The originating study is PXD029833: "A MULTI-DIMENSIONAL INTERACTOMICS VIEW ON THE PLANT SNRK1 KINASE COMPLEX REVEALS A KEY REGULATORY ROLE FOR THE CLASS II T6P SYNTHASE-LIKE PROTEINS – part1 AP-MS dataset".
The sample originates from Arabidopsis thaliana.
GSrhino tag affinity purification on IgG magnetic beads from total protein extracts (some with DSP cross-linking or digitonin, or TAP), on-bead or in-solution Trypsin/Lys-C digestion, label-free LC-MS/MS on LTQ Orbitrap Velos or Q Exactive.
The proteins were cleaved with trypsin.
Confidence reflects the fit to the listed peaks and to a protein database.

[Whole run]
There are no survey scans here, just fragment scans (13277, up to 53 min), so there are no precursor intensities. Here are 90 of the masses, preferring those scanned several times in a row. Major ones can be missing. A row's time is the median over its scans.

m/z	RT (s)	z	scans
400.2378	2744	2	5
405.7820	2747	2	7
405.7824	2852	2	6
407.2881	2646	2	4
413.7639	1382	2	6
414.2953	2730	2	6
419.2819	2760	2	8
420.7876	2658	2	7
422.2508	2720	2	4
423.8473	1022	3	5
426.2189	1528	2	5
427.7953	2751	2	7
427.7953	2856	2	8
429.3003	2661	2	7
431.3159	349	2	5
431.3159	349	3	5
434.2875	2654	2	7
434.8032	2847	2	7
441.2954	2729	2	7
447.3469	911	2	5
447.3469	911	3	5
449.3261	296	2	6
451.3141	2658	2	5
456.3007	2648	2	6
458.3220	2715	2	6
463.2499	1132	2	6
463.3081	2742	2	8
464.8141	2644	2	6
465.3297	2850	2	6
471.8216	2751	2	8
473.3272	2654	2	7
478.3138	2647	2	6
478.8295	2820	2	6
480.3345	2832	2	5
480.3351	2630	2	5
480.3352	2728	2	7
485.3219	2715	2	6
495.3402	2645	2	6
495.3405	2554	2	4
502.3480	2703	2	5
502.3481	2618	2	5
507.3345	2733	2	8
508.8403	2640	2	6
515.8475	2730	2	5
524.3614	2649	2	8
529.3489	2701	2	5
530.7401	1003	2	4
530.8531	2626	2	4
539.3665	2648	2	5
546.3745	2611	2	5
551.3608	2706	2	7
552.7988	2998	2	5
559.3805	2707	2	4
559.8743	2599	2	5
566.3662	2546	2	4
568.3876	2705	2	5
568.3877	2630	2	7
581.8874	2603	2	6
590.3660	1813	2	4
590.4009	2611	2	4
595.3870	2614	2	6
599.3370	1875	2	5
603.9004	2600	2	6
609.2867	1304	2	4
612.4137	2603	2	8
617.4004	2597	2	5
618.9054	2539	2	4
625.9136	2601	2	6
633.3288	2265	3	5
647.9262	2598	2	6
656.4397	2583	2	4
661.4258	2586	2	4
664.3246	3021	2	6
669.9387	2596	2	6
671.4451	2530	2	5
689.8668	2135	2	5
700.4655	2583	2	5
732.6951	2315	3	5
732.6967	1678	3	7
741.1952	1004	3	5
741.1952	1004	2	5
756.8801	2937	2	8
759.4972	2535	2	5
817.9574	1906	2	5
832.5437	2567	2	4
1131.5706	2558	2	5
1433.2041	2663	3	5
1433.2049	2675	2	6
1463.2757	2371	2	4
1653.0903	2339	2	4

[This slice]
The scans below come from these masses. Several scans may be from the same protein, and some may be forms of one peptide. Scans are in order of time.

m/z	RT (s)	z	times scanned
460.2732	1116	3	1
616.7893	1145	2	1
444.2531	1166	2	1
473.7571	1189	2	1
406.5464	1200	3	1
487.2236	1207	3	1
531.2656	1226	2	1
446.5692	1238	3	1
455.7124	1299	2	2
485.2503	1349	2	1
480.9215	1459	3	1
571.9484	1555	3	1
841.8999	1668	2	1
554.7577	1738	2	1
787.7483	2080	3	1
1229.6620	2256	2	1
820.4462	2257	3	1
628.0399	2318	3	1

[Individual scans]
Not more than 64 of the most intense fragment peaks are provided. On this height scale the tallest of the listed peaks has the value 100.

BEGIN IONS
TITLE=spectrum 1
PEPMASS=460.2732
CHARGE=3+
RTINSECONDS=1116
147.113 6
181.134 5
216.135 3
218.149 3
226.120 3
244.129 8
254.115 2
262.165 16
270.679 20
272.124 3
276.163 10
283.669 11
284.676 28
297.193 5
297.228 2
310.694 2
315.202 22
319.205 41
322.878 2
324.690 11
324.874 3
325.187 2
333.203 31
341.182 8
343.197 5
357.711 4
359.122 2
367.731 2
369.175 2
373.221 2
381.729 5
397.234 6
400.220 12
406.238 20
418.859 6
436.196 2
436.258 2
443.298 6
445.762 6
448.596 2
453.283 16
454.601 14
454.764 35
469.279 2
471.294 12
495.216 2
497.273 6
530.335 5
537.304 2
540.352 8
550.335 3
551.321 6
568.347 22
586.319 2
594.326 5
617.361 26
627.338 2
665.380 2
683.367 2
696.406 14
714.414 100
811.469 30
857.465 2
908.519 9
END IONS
Shortlist: {"KDKVPPPSSKPAK": 0.99}
From: Small ribosomal subunit protein eS25y (RPS25B, Q9SIK2) (or a close relative)
Ion assignments: 147.11: y1+ +K; 218.15: y2+ +A; 315.20: y3+ +P; 443.30: y4+ +K; 530.34: y5+ +S; 617.36: y6+ +S; 714.41: y7+ +P; 357.71: y7++; 811.47: y8+ +P; 406.24: y8++; 908.52: y9+ +P; 454.76: y9++; 244.13: b2+ +KD; 471.29: b4+ +KV; 568.35: b5+ +P; 284.68: b5++; 333.20: b6++ +P; 381.73: b7++ +P; 297.19: y3-H2O+; 696.41: y7-H2O+; 397.23: y8-H2O++; 445.76: y9-H2O++; 226.12: b2-H2O+; 453.28: b4-H2O+; 550.34: b5-H2O+; 551.32: b5-NH3+; 276.16: b5-NH3++; 324.69: b6-NH3++; 216.14: a2+; 540.35: a5+; 454.60: prec-NH3+++; 254.12: int(PSS-H2O); 272.12: int(PSS); 343.20: int(DKV); 369.18: int(PPSS); 400.22: int(PSSK); 497.27: int(PPSSK); 594.33: int(PPPSSK)

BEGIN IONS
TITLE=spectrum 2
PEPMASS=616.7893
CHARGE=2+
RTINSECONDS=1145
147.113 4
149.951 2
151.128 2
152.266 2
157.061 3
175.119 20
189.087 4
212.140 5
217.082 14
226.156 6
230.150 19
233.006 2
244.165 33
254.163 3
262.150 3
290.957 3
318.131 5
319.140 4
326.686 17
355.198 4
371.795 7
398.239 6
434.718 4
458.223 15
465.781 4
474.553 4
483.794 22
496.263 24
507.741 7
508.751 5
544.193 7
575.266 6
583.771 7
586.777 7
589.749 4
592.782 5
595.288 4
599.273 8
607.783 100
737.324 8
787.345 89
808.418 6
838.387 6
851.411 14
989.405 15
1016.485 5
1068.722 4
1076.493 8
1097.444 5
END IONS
Shortlist: {"SETKPDSDEPK": 0.98}
From: hypothetical protein (AT9943_LOCUS7035, A0A7G2E9Y2)
Ion assignments: 147.11: y1+ +K; 244.17: y2+ +P; 575.27: y5+ +SDE; 787.35: y7+ +PD; 458.22: y8++ +K; 1016.49: y9+ +T; 508.75: y9++; 217.08: b2+ +SE; 318.13: b3+ +T; 989.41: b9+; 226.16: y2-H2O+; 355.20: y3-H2O+; 189.09: a2+; 607.78: prec-H2O++; 212.14: int(TK-H2O); 230.15: int(TK)

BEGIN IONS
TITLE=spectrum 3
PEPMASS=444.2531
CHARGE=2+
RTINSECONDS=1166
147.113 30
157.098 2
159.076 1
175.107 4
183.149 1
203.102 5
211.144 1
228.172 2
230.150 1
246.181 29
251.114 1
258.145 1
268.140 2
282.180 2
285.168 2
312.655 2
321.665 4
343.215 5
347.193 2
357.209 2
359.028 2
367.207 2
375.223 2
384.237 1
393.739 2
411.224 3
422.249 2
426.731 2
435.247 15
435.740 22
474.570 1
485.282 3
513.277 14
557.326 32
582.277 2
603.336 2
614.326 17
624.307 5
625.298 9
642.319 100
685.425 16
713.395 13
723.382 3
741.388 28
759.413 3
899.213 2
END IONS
Shortlist: {"QRVEEVK": 0.80}
From: Uncharacterized protein (AN1_LOCUS17275, A0A654FLZ1), if the peptide is right
Ion assignments: 147.11: y1+ +K; 246.18: y2+ +V; 375.22: y3+ +E; 603.34: y5+ +VE; 285.17: b2+ +QR; 384.24: b3+ +V; 513.28: b4+ +E; 642.32: b5+ +E; 321.67: b5++; 741.39: b6+ +V; 228.17: y2-H2O+; 357.21: y3-H2O+; 268.14: b2-NH3+; 367.21: b3-NH3+; 624.31: b5-H2O+; 625.30: b5-NH3+; 312.66: b5-H2O++; 723.38: b6-H2O+; 485.28: a4+; 614.33: a5+; 713.40: a6+; 435.25: prec-H2O++; 435.74: prec-NH3++

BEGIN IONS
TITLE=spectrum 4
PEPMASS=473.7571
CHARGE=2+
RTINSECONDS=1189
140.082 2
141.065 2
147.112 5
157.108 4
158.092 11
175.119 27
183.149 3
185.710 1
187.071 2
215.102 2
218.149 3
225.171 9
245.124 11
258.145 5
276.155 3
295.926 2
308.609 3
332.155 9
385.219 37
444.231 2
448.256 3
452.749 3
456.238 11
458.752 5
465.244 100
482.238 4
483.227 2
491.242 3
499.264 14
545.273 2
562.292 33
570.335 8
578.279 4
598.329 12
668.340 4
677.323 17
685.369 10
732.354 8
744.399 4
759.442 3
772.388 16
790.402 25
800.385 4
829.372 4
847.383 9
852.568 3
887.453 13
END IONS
Shortlist: {"RIDNVSSR": 0.99}
From: GYF domain-containing protein (At1g24300, F4I983)
Ion assignments: 175.12: y1+ +R; 448.26: y4+ +VSS; 562.29: y5+ +N; 677.32: y6+ +D; 790.40: y7+ +I; 385.22: b3+ +RID; 499.26: b4+ +N; 598.33: b5+ +V; 685.37: b6+ +S; 772.39: b7+ +S; 157.11: y1-H2O+; 158.09: y1-NH3+; 245.12: y2-NH3+; 332.16: y3-NH3+; 545.27: y5-NH3+; 482.24: b4-NH3+; 668.34: b6-NH3+; 570.34: a5+; 744.40: a7+; 465.24: prec-NH3++

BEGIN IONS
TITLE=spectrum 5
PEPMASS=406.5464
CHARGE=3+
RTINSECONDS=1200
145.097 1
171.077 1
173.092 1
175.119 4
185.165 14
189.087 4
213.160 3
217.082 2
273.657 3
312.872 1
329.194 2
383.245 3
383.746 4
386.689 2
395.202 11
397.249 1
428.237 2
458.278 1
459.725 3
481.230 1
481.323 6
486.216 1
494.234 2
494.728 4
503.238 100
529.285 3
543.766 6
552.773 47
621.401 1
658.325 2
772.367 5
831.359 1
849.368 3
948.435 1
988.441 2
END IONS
Shortlist: {"IVSENETNRR": 0.99}
From: GYF domain-containing protein (At1g24300, F4I983)
Ion assignments: 175.12: y1+ +R; 273.66: y4++ +TNR; 395.20: y6++ +NE; 459.73: y7++ +E; 503.24: y8++ +S; 552.77: y9++ +V; 213.16: b2+ +IV; 428.24: y3-NH3+; 529.29: y4-NH3+; 658.33: y5-NH3+; 772.37: y6-NH3+; 386.69: y6-NH3++; 988.44: y8-NH3+; 494.23: y8-H2O++; 494.73: y8-NH3++; 543.77: y9-H2O++; 185.17: a2+; 189.09: int(SE-CO); 217.08: int(SE)

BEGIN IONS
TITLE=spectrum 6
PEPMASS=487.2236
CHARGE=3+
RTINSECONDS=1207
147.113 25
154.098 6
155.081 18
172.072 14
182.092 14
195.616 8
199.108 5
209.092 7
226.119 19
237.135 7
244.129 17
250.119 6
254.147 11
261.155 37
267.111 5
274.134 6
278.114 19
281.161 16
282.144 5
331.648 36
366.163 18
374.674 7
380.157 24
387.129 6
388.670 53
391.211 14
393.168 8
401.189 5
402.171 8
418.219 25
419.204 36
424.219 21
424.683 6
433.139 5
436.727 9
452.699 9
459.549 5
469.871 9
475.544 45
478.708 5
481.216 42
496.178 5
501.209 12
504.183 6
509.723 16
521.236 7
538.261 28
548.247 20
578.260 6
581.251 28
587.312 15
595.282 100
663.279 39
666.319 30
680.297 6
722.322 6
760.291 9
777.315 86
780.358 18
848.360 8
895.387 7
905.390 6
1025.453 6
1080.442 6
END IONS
Shortlist: {"QAVHEDNAGNYNK": 0.99}
From: Protein SUPPRESSOR OF K(+) TRANSPORT GROWTH DEFECT 1 (SKD1, Q9ZNT0)
Ion assignments: 147.11: y1+ +K; 261.16: y2+ +N; 424.22: y3+ +Y; 538.26: y4+ +N; 595.28: y5+ +G; 666.32: y6+ +A; 780.36: y7+ +N; 895.39: y8+ +D; 581.25: y10++ +HE; 680.30: b6+; 244.13: y2-NH3+; 521.24: y4-NH3+; 578.26: y5-NH3+; 182.09: b2-H2O+; 281.16: b3-H2O+; 282.14: b3-NH3+; 418.22: b4-H2O+; 419.20: b4-NH3+; 548.25: b5-NH3+; 274.13: b5-H2O++; 331.65: b6-H2O++; 777.32: b7-NH3+; 388.67: b7-H2O++; 424.68: b8-NH3++; 452.70: b9-H2O++; 509.72: b10-H2O++; 481.22: prec-H2O+++; 172.07: int(GN); 237.14: int(VH); 250.12: int(NY-CO); 278.11: int(NY); 496.18: int(HEDN)

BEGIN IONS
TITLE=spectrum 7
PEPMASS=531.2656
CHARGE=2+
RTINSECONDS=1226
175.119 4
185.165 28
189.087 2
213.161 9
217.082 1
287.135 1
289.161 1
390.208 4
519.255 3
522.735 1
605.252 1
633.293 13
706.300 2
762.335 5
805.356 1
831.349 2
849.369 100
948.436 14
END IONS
Shortlist: {"IVSENETNR": 0.99}
From: GYF domain-containing protein (At1g24300, F4I983)
Ion assignments: 175.12: y1+ +R; 289.16: y2+ +N; 390.21: y3+ +T; 519.26: y4+ +E; 633.29: y5+ +N; 762.34: y6+ +E; 849.37: y7+ +S; 948.44: y8+ +V; 213.16: b2+ +IV; 185.17: a2+; 189.09: int(SE-CO); 217.08: int(SE)

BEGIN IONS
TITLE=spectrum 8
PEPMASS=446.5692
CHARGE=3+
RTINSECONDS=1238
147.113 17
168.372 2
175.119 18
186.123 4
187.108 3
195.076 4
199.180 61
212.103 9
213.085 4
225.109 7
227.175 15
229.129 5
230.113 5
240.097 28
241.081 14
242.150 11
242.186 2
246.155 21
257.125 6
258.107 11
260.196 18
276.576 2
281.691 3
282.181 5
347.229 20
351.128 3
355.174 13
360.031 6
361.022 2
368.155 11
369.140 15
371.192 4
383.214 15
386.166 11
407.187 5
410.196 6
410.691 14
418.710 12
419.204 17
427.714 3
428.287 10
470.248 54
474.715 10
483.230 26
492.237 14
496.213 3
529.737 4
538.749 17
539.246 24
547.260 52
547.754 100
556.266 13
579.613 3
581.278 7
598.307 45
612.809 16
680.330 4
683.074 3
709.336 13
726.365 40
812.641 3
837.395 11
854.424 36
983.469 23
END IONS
Shortlist: {"LLQEQQQSHAR": 0.99}
From: GYF domain-containing protein (At1g24300, F4I983)
Ion assignments: 175.12: y1+ +R; 246.16: y2+ +A; 383.21: y3+ +H; 470.25: y4+ +S; 598.31: y5+ +Q; 726.37: y6+ +Q; 854.42: y7+ +Q; 427.71: y7++; 983.47: y8+ +E; 492.24: y8++; 556.27: y9++ +Q; 612.81: y10++ +L; 227.18: b2+ +LL; 229.13: y2-NH3+; 581.28: y5-NH3+; 709.34: y6-NH3+; 355.17: y6-NH3++; 837.40: y7-NH3+; 418.71: y7-H2O++; 419.20: y7-NH3++; 483.23: y8-H2O++; 547.26: y9-H2O++; 547.75: y9-NH3++; 199.18: a2+; 230.11: int(QE-CO); 240.10: int(QE-H2O); 242.15: int(LQ); 257.13: int(QQ); 258.11: int(QE); 368.16: int(QEQ-H2O); 371.19: int(LQE); 386.17: int(QEQ)

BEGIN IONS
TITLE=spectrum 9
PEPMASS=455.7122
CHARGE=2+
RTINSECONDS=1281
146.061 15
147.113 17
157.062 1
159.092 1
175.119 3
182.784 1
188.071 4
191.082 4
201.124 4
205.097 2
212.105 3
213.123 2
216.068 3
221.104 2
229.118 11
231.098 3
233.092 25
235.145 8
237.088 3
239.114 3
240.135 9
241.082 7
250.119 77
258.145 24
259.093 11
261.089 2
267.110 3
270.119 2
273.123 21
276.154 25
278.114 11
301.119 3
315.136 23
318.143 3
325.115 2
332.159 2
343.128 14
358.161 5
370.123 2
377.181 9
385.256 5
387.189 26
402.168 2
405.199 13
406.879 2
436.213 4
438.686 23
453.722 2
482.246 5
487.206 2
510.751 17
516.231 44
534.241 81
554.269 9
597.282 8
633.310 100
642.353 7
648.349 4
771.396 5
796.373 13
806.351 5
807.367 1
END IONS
Shortlist: {"NYVEEEK": 0.99}
From: Uncharacterized protein (AN1_LOCUS17275, A0A654FLZ1)
Ion assignments: 147.11: y1+ +K; 276.15: y2+ +E; 405.20: y3+ +E; 534.24: y4+ +E; 633.31: y5+ +V; 796.37: y6+ +Y; 278.11: b2+ +NY; 377.18: b3+ +V; 258.15: y2-H2O+; 387.19: y3-H2O+; 516.23: y4-H2O+; 261.09: b2-NH3+; 250.12: a2+; 201.12: int(VE-CO); 229.12: int(VE); 231.10: int(EE-CO); 241.08: int(EE-H2O); 259.09: int(EE); 358.16: int(VEE); 487.21: int(VEEE)

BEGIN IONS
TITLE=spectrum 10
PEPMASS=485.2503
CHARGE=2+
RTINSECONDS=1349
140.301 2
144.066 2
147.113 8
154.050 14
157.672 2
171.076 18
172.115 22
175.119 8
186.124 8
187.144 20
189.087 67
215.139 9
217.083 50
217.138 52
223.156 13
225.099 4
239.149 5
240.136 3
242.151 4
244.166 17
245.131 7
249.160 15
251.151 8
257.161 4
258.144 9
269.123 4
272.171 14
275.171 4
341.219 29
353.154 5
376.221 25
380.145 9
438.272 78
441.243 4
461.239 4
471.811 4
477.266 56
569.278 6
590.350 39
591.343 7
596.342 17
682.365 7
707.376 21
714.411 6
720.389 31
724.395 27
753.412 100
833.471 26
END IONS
Shortlist: {"SEYITTQK": 0.99}
From: Serrate RNA effector molecule (SE, Q9ZVD0)
Ion assignments: 147.11: y1+ +K; 275.17: y2+ +Q; 376.22: y3+ +T; 477.27: y4+ +T; 590.35: y5+ +I; 753.41: y6+ +Y; 217.08: b2+ +SE; 380.15: b3+ +Y; 257.16: y2-H2O+; 258.14: y2-NH3+; 189.09: a2+; 187.14: int(IT-CO); 215.14: int(IT)

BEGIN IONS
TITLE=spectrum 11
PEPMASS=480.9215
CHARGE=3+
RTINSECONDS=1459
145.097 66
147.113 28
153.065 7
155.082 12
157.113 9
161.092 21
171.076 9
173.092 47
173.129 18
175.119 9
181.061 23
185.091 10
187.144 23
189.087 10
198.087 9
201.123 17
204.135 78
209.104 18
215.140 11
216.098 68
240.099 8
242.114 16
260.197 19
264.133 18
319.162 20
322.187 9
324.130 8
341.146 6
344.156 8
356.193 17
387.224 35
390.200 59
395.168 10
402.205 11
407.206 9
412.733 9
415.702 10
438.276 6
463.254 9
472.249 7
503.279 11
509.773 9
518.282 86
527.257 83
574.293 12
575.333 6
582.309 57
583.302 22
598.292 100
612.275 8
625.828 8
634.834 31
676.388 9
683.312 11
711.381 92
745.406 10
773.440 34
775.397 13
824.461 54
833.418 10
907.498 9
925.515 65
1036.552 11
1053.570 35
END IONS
Shortlist: {"ATSQQTLLAHADGK": 0.99}
From: U1-type domain-containing protein (Q8LFS1)
Ion assignments: 147.11: y1+ +K; 204.14: y2+ +G; 319.16: y3+ +D; 390.20: y4+ +A; 527.26: y5+ +H; 264.13: y5++; 598.29: y6+ +A; 711.38: y7+ +L; 356.19: y7++; 824.46: y8+ +L; 412.73: y8++; 925.52: y9+ +T; 463.25: y9++; 1053.57: y10+ +Q; 634.83: y12++ +SQ; 173.09: b2+ +AT; 907.50: y9-H2O+; 1036.55: y10-NH3+; 518.28: y10-H2O++; 582.31: y11-H2O++; 625.83: y12-H2O++; 155.08: b2-H2O+; 242.11: b3-H2O+; 145.10: a2+; 161.09: int(TS-CO); 171.08: int(TS-H2O); 187.14: int(TL-CO); 189.09: int(TS); 198.09: int(SQ-H2O); 209.10: int(AH); 215.14: int(TL); 216.10: int(SQ); 322.19: int(LAH); 324.13: int(HAD); 344.16: int(SQQ); 395.17: int(AHAD)

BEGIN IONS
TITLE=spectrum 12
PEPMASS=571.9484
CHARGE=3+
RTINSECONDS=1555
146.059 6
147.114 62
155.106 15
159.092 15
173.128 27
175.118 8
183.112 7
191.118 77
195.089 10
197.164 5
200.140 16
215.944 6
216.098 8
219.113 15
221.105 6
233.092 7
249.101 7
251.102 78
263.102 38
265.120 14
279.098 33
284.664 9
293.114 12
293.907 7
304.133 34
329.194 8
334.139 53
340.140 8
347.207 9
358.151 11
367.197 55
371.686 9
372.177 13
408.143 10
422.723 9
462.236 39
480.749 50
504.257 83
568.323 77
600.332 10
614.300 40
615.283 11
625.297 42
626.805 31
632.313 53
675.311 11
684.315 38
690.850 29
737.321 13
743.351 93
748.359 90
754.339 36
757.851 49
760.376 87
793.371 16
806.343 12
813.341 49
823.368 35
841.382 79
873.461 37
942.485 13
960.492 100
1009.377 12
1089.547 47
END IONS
Shortlist: {"KAFDYESLQQHGYK": 0.99}
From: Uncharacterized protein (AN1_LOCUS17275, A0A654FLZ1)
Ion assignments: 147.11: y1+ +K; 367.20: y3+ +GY; 504.26: y4+ +H; 632.31: y5+ +Q; 760.38: y6+ +Q; 873.46: y7+ +L; 960.49: y8+ +S; 480.75: y8++; 1089.55: y9+ +E; 626.81: y10++ +Y; 684.32: y11++ +D; 757.85: y12++ +F; 793.37: y13++ +A; 200.14: b2+ +KA; 347.21: b3+ +F; 462.24: b4+ +D; 625.30: b5+ +Y; 754.34: b6+ +E; 841.38: b7+ +S; 615.28: y5-NH3+; 743.35: y6-NH3+; 372.18: y6-NH3++; 942.49: y8-H2O+; 675.31: y11-H2O++; 183.11: b2-NH3+; 329.19: b3-H2O+; 737.32: b6-NH3+; 823.37: b7-H2O+; 191.12: int(AF-CO); 195.09: int(HG); 219.11: int(AF); 251.10: int(DY-CO); 263.10: int(FD); 265.12: int(YE-CO); 279.10: int(DY); 293.11: int(YE); 334.14: int(AFD); 358.15: int(HGY); 408.14: int(DYE)

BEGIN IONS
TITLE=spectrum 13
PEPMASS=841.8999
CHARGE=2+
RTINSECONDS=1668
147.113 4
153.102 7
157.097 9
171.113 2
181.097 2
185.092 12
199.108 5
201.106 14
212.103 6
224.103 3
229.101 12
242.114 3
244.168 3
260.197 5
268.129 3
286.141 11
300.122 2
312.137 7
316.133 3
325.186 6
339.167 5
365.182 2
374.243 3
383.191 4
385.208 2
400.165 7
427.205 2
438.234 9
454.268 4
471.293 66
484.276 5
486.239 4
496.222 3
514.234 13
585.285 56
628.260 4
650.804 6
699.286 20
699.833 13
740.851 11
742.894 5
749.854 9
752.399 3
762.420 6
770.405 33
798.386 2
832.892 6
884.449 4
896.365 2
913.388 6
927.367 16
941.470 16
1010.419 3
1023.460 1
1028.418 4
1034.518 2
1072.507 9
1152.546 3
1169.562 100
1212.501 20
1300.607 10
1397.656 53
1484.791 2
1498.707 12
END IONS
Shortlist: {"SPTPMPMGNPSDPNLK": 0.99}
From: GYF domain-containing protein (At1g24300, F4I983)
Ion assignments: 147.11: y1+ +K; 260.20: y2+ +L; 374.24: y3+ +N; 471.29: y4+ +P; 770.41: y7+ +PSD; 884.45: y8+ +N; 941.47: y9+ +G; 1072.51: y10+ +M; 1169.56: y11+ +P; 585.29: y11++; 1300.61: y12+ +M; 650.80: y12++; 1397.66: y13+ +P; 1498.71: y14+ +T; 749.85: y14++; 798.39: y15++ +P; 185.09: b2+ +SP; 286.14: b3+ +T; 383.19: b4+ +P; 514.23: b5+ +M; 913.39: b9+; 1212.50: b12+ +PSD; 454.27: y4-NH3+; 752.40: y7-H2O+; 1152.55: y11-NH3+; 740.85: y14-H2O++; 268.13: b3-H2O+; 365.18: b4-H2O+; 496.22: b5-H2O+; 896.37: b9-NH3+; 157.10: a2+; 486.24: a5+; 832.89: prec-H2O++; 171.11: int(PT-CO); 181.10: int(PT-H2O); 199.11: int(PT); 201.11: int(PM-CO); 212.10: int(NP); 229.10: int(PM); 325.19: int(PNL); 400.17: int(PMGN); 628.26: int(PMPMGN)

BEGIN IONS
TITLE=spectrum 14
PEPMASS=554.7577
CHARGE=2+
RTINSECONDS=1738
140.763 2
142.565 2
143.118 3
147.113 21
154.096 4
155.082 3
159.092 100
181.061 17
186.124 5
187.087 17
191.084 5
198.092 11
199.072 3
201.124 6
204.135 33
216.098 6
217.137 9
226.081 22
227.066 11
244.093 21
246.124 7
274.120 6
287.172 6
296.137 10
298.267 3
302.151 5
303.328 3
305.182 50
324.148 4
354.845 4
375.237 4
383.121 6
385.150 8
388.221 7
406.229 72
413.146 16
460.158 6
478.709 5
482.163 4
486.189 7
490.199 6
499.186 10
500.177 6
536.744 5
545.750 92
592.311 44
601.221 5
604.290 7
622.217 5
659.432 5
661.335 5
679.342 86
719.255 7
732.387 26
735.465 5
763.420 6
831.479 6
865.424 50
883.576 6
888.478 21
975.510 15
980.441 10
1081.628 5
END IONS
Shortlist: {"QDWSWTTGK": 0.99}
From: Uncharacterized protein (AN1_LOCUS17275, A0A654FLZ1)
Ion assignments: 147.11: y1+ +K; 204.14: y2+ +G; 305.18: y3+ +T; 406.23: y4+ +T; 592.31: y5+ +W; 679.34: y6+ +S; 865.42: y7+ +W; 980.44: y8+ +D; 244.09: b2+ +QD; 186.12: y2-H2O+; 287.17: y3-H2O+; 388.22: y4-H2O+; 661.34: y6-H2O+; 226.08: b2-H2O+; 227.07: b2-NH3+; 413.15: b3-NH3+; 500.18: b4-NH3+; 216.10: a2+; 545.75: prec-H2O++; 246.12: int(WS-CO); 274.12: int(WS); 159.09: Imm-W
Probably co-isolated: MSGVDLELSR (2+, m/z 553.78): 375.24: y3+; 490.20: b5+; 732.39: y6+; 888.48: y8+; 975.51: y9+

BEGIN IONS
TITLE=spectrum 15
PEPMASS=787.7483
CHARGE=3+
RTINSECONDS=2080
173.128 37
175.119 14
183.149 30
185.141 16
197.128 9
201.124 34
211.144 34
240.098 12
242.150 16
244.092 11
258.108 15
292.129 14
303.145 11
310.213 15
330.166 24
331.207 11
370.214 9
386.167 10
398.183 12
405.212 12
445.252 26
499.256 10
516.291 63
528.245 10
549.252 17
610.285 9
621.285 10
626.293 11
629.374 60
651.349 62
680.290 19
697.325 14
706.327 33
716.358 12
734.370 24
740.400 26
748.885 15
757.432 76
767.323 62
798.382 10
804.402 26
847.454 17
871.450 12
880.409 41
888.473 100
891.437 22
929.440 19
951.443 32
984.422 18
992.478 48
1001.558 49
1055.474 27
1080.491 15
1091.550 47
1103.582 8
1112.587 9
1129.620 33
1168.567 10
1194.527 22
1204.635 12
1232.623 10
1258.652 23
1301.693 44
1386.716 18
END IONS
Shortlist: {"SLEYQLLQQEQLMQLANGVR": 0.99}
From: GYF domain-containing protein (At1g24300, F4I983)
Ion assignments: 175.12: y1+ +R; 331.21: y3+ +GV; 445.25: y4+ +N; 516.29: y5+ +A; 629.37: y6+ +L; 757.43: y7+ +Q; 888.47: y8+ +M; 1001.56: y9+ +L; 1129.62: y10+ +Q; 1258.65: y11+ +E; 1386.72: y12+ +Q; 201.12: b2+ +SL; 330.17: b3+ +E; 621.29: b5+ +YQ; 734.37: b6+ +L; 847.45: b7+ +L; 1103.58: b9+ +QQ; 1232.62: b10+ +E; 499.26: y5-NH3+; 740.40: y7-NH3+; 871.45: y8-NH3+; 1112.59: y10-NH3+; 748.89: y13-H2O++; 716.36: b6-H2O+; 173.13: a2+; 240.10: int(QE-H2O); 242.15: int(QL); 258.11: int(QE); 292.13: int(YQ); 386.17: int(QQE); 405.21: int(YQL)

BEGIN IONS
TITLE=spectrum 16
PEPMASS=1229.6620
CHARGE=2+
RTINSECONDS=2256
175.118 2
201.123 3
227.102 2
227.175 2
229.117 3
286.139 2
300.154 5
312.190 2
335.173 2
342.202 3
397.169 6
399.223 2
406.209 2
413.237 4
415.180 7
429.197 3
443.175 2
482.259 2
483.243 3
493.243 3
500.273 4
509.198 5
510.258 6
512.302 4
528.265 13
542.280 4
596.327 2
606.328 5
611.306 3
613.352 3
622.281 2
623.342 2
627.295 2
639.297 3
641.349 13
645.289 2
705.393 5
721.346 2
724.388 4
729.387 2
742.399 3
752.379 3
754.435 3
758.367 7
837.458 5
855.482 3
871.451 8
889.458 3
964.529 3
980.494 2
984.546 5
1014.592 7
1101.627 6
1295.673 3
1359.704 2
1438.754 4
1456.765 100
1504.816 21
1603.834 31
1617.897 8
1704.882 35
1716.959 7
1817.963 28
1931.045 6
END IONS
Shortlist: {"EVADLILTFPEESPVIVLSAMGK": 0.99}
From: Aspartokinase 1, chloroplastic (AK1, Q9LYU8)
Ion assignments: 335.17: y3+ +MGK; 406.21: y4+ +A; 493.24: y5+ +S; 606.33: y6+ +L; 705.39: y7+ +V; 1014.59: y10+ +PVI; 1101.63: y11+ +S; 1359.70: y13+ +EE; 1456.77: y14+ +P; 1603.83: y15+ +F; 1704.88: y16+ +T; 1817.96: y17+ +L; 1931.05: y18+ +I; 229.12: b2+ +EV; 300.15: b3+ +A; 415.18: b4+ +D; 528.27: b5+ +L; 641.35: b6+ +I; 754.44: b7+ +L; 855.48: b8+ +T; 1438.75: y14-H2O+; 397.17: b4-H2O+; 510.26: b5-H2O+; 623.34: b6-H2O+; 984.55: b9-H2O+; 201.12: a2+; 500.27: a5+; 613.35: a6+; 227.10: int(PE); 227.18: int(LI); 286.14: int(VAD); 342.20: int(DLI); 399.22: int(VADL); 413.24: int(ADLI); 443.18: int(PEES); 639.30: int(PEESPV)

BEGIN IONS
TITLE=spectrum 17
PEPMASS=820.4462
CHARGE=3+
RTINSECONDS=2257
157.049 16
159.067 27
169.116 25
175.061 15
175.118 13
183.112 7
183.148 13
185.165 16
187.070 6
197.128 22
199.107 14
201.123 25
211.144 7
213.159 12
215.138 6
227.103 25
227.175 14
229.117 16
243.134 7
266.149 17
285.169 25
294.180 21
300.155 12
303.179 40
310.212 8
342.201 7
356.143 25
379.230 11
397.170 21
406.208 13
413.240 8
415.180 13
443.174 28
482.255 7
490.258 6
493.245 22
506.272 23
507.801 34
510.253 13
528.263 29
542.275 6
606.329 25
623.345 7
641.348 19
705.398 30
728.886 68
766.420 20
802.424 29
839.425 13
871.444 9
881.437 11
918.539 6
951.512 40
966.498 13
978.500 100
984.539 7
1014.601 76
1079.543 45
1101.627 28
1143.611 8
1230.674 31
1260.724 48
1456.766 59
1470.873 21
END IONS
Shortlist: {"EVADLILTFPEESPVIVLSAMGK picked at isotope +1": 0.99}
From: Aspartokinase 1, chloroplastic (AK1, Q9LYU8)
Ion assignments: 406.21: y4+; 493.25: y5+ +S; 606.33: y6+ +L; 705.40: y7+ +V; 1014.60: y10+ +PVI; 507.80: y10++; 1101.63: y11+ +S; 1230.67: y12+ +E; 1456.77: y14+ +PE; 728.89: y14++; 802.42: y15++ +F; 229.12: b2+ +EV; 300.16: b3+ +A; 415.18: b4+ +D; 528.26: b5+ +L; 641.35: b6+ +I; 397.17: b4-H2O+; 510.25: b5-H2O+; 623.35: b6-H2O+; 984.54: b9-H2O+; 201.12: a2+; 185.17: int(VI-CO); 187.07: int(AD); 197.13: int(PV); 199.11: int(PE-CO); 213.16: int(VI); 215.14: int(LT); 227.10: int(PE); 227.18: int(LI); 310.21: int(PVI); 342.20: int(DLI); 356.14: int(PEE); 413.24: int(ADLI); 443.17: int(PEES)

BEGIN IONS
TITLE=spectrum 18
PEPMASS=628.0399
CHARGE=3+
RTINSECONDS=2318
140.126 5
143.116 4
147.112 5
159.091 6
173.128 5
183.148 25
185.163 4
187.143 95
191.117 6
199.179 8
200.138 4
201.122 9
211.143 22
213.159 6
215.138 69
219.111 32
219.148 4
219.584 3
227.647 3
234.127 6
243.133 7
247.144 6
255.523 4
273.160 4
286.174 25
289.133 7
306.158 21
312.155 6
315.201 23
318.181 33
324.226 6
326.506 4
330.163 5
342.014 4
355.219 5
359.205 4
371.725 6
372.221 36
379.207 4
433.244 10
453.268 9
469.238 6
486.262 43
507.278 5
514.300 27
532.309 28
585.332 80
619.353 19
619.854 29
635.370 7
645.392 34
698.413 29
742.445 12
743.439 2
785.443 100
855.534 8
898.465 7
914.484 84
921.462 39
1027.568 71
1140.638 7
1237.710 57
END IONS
Shortlist: {"TLAFVLPILESLVNGPAK": 0.99}
From: DEAD-box ATP-dependent RNA helicase 7 (RH7, Q39189)
Ion assignments: 147.11: y1+ +K; 315.20: y3+ +PA; 372.22: y4+ +G; 486.26: y5+ +N; 585.33: y6+ +V; 698.41: y7+ +L; 785.44: y8+ +S; 914.48: y9+ +E; 1027.57: y10+ +L; 1140.64: y11+ +I; 1237.71: y12+ +P; 619.35: y12++; 215.14: b2+ +TL; 286.17: b3+ +A; 433.24: b4+ +F; 532.31: b5+ +V; 645.39: b6+ +L; 742.45: b7+ +P; 855.53: b8+ +I; 200.14: y2-H2O+; 201.12: y2-NH3+; 469.24: y5-NH3+; 514.30: b5-H2O+; 187.14: a2+; 183.15: int(LP-CO); 185.16: int(VL-CO); 191.12: int(AF-CO); 211.14: int(LP); 213.16: int(VL); 219.11: int(AF); 219.15: int(FV-CO); 243.13: int(LE); 247.14: int(FV); 312.16: int(LES-H2O); 318.18: int(AFV); 324.23: int(LPI); 330.16: int(LES); 453.27: int(PILE)

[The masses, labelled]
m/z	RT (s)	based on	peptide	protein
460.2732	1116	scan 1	KDKVPPPSSKPAK	RPS25B (or a close relative)
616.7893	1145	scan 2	SETKPDSDEPK	hypothetical protein (A0A7G2E9Y2)
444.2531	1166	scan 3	QRVEEVK (uncertain)	Uncharacterized protein (A0A654FLZ1), if the peptide is right
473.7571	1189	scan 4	RIDNVSSR	GYF domain-containing protein (F4I983)
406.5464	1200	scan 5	IVSENETNRR	GYF domain-containing protein (F4I983)
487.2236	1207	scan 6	QAVHEDNAGNYNK	SKD1
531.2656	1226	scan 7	IVSENETNR	GYF domain-containing protein (F4I983)
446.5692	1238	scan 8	LLQEQQQSHAR	GYF domain-containing protein (F4I983)
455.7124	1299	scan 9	NYVEEEK	Uncharacterized protein (A0A654FLZ1)
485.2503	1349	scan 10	SEYITTQK	SE
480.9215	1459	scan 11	ATSQQTLLAHADGK	U1-type domain-containing protein (Q8LFS1)
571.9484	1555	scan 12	KAFDYESLQQHGYK	Uncharacterized protein (A0A654FLZ1)
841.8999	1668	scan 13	SPTPMPMGNPSDPNLK	GYF domain-containing protein (F4I983)
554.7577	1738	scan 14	QDWSWTTGK	Uncharacterized protein (A0A654FLZ1)
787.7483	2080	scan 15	SLEYQLLQQEQLMQLANGVR	GYF domain-containing protein (F4I983)
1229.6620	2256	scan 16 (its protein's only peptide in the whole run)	EVADLILTFPEESPVIVLSAMGK	AK1 (rests on one peptide)
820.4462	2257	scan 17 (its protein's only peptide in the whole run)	EVADLILTFPEESPVIVLSAMGK picked at isotope +1	AK1 (rests on one peptide)
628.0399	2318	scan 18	TLAFVLPILESLVNGPAK	RH7

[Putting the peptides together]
- Scans 4, 5, 7, 8, 13 and 15: 6 peptides of GYF domain-containing protein (At1g24300, F4I983). These scans cover residues 50-65, 82-91, 115-122, 836-846 and 953-972 of its 1495 residues.
- Scans 9, 12 and 14: 3 peptides of Uncharacterized protein (AN1_LOCUS17275, A0A654FLZ1). These scans cover residues 62-75, 89-97 and 158-164 of its 178 residues. Scan 3 may belong here too.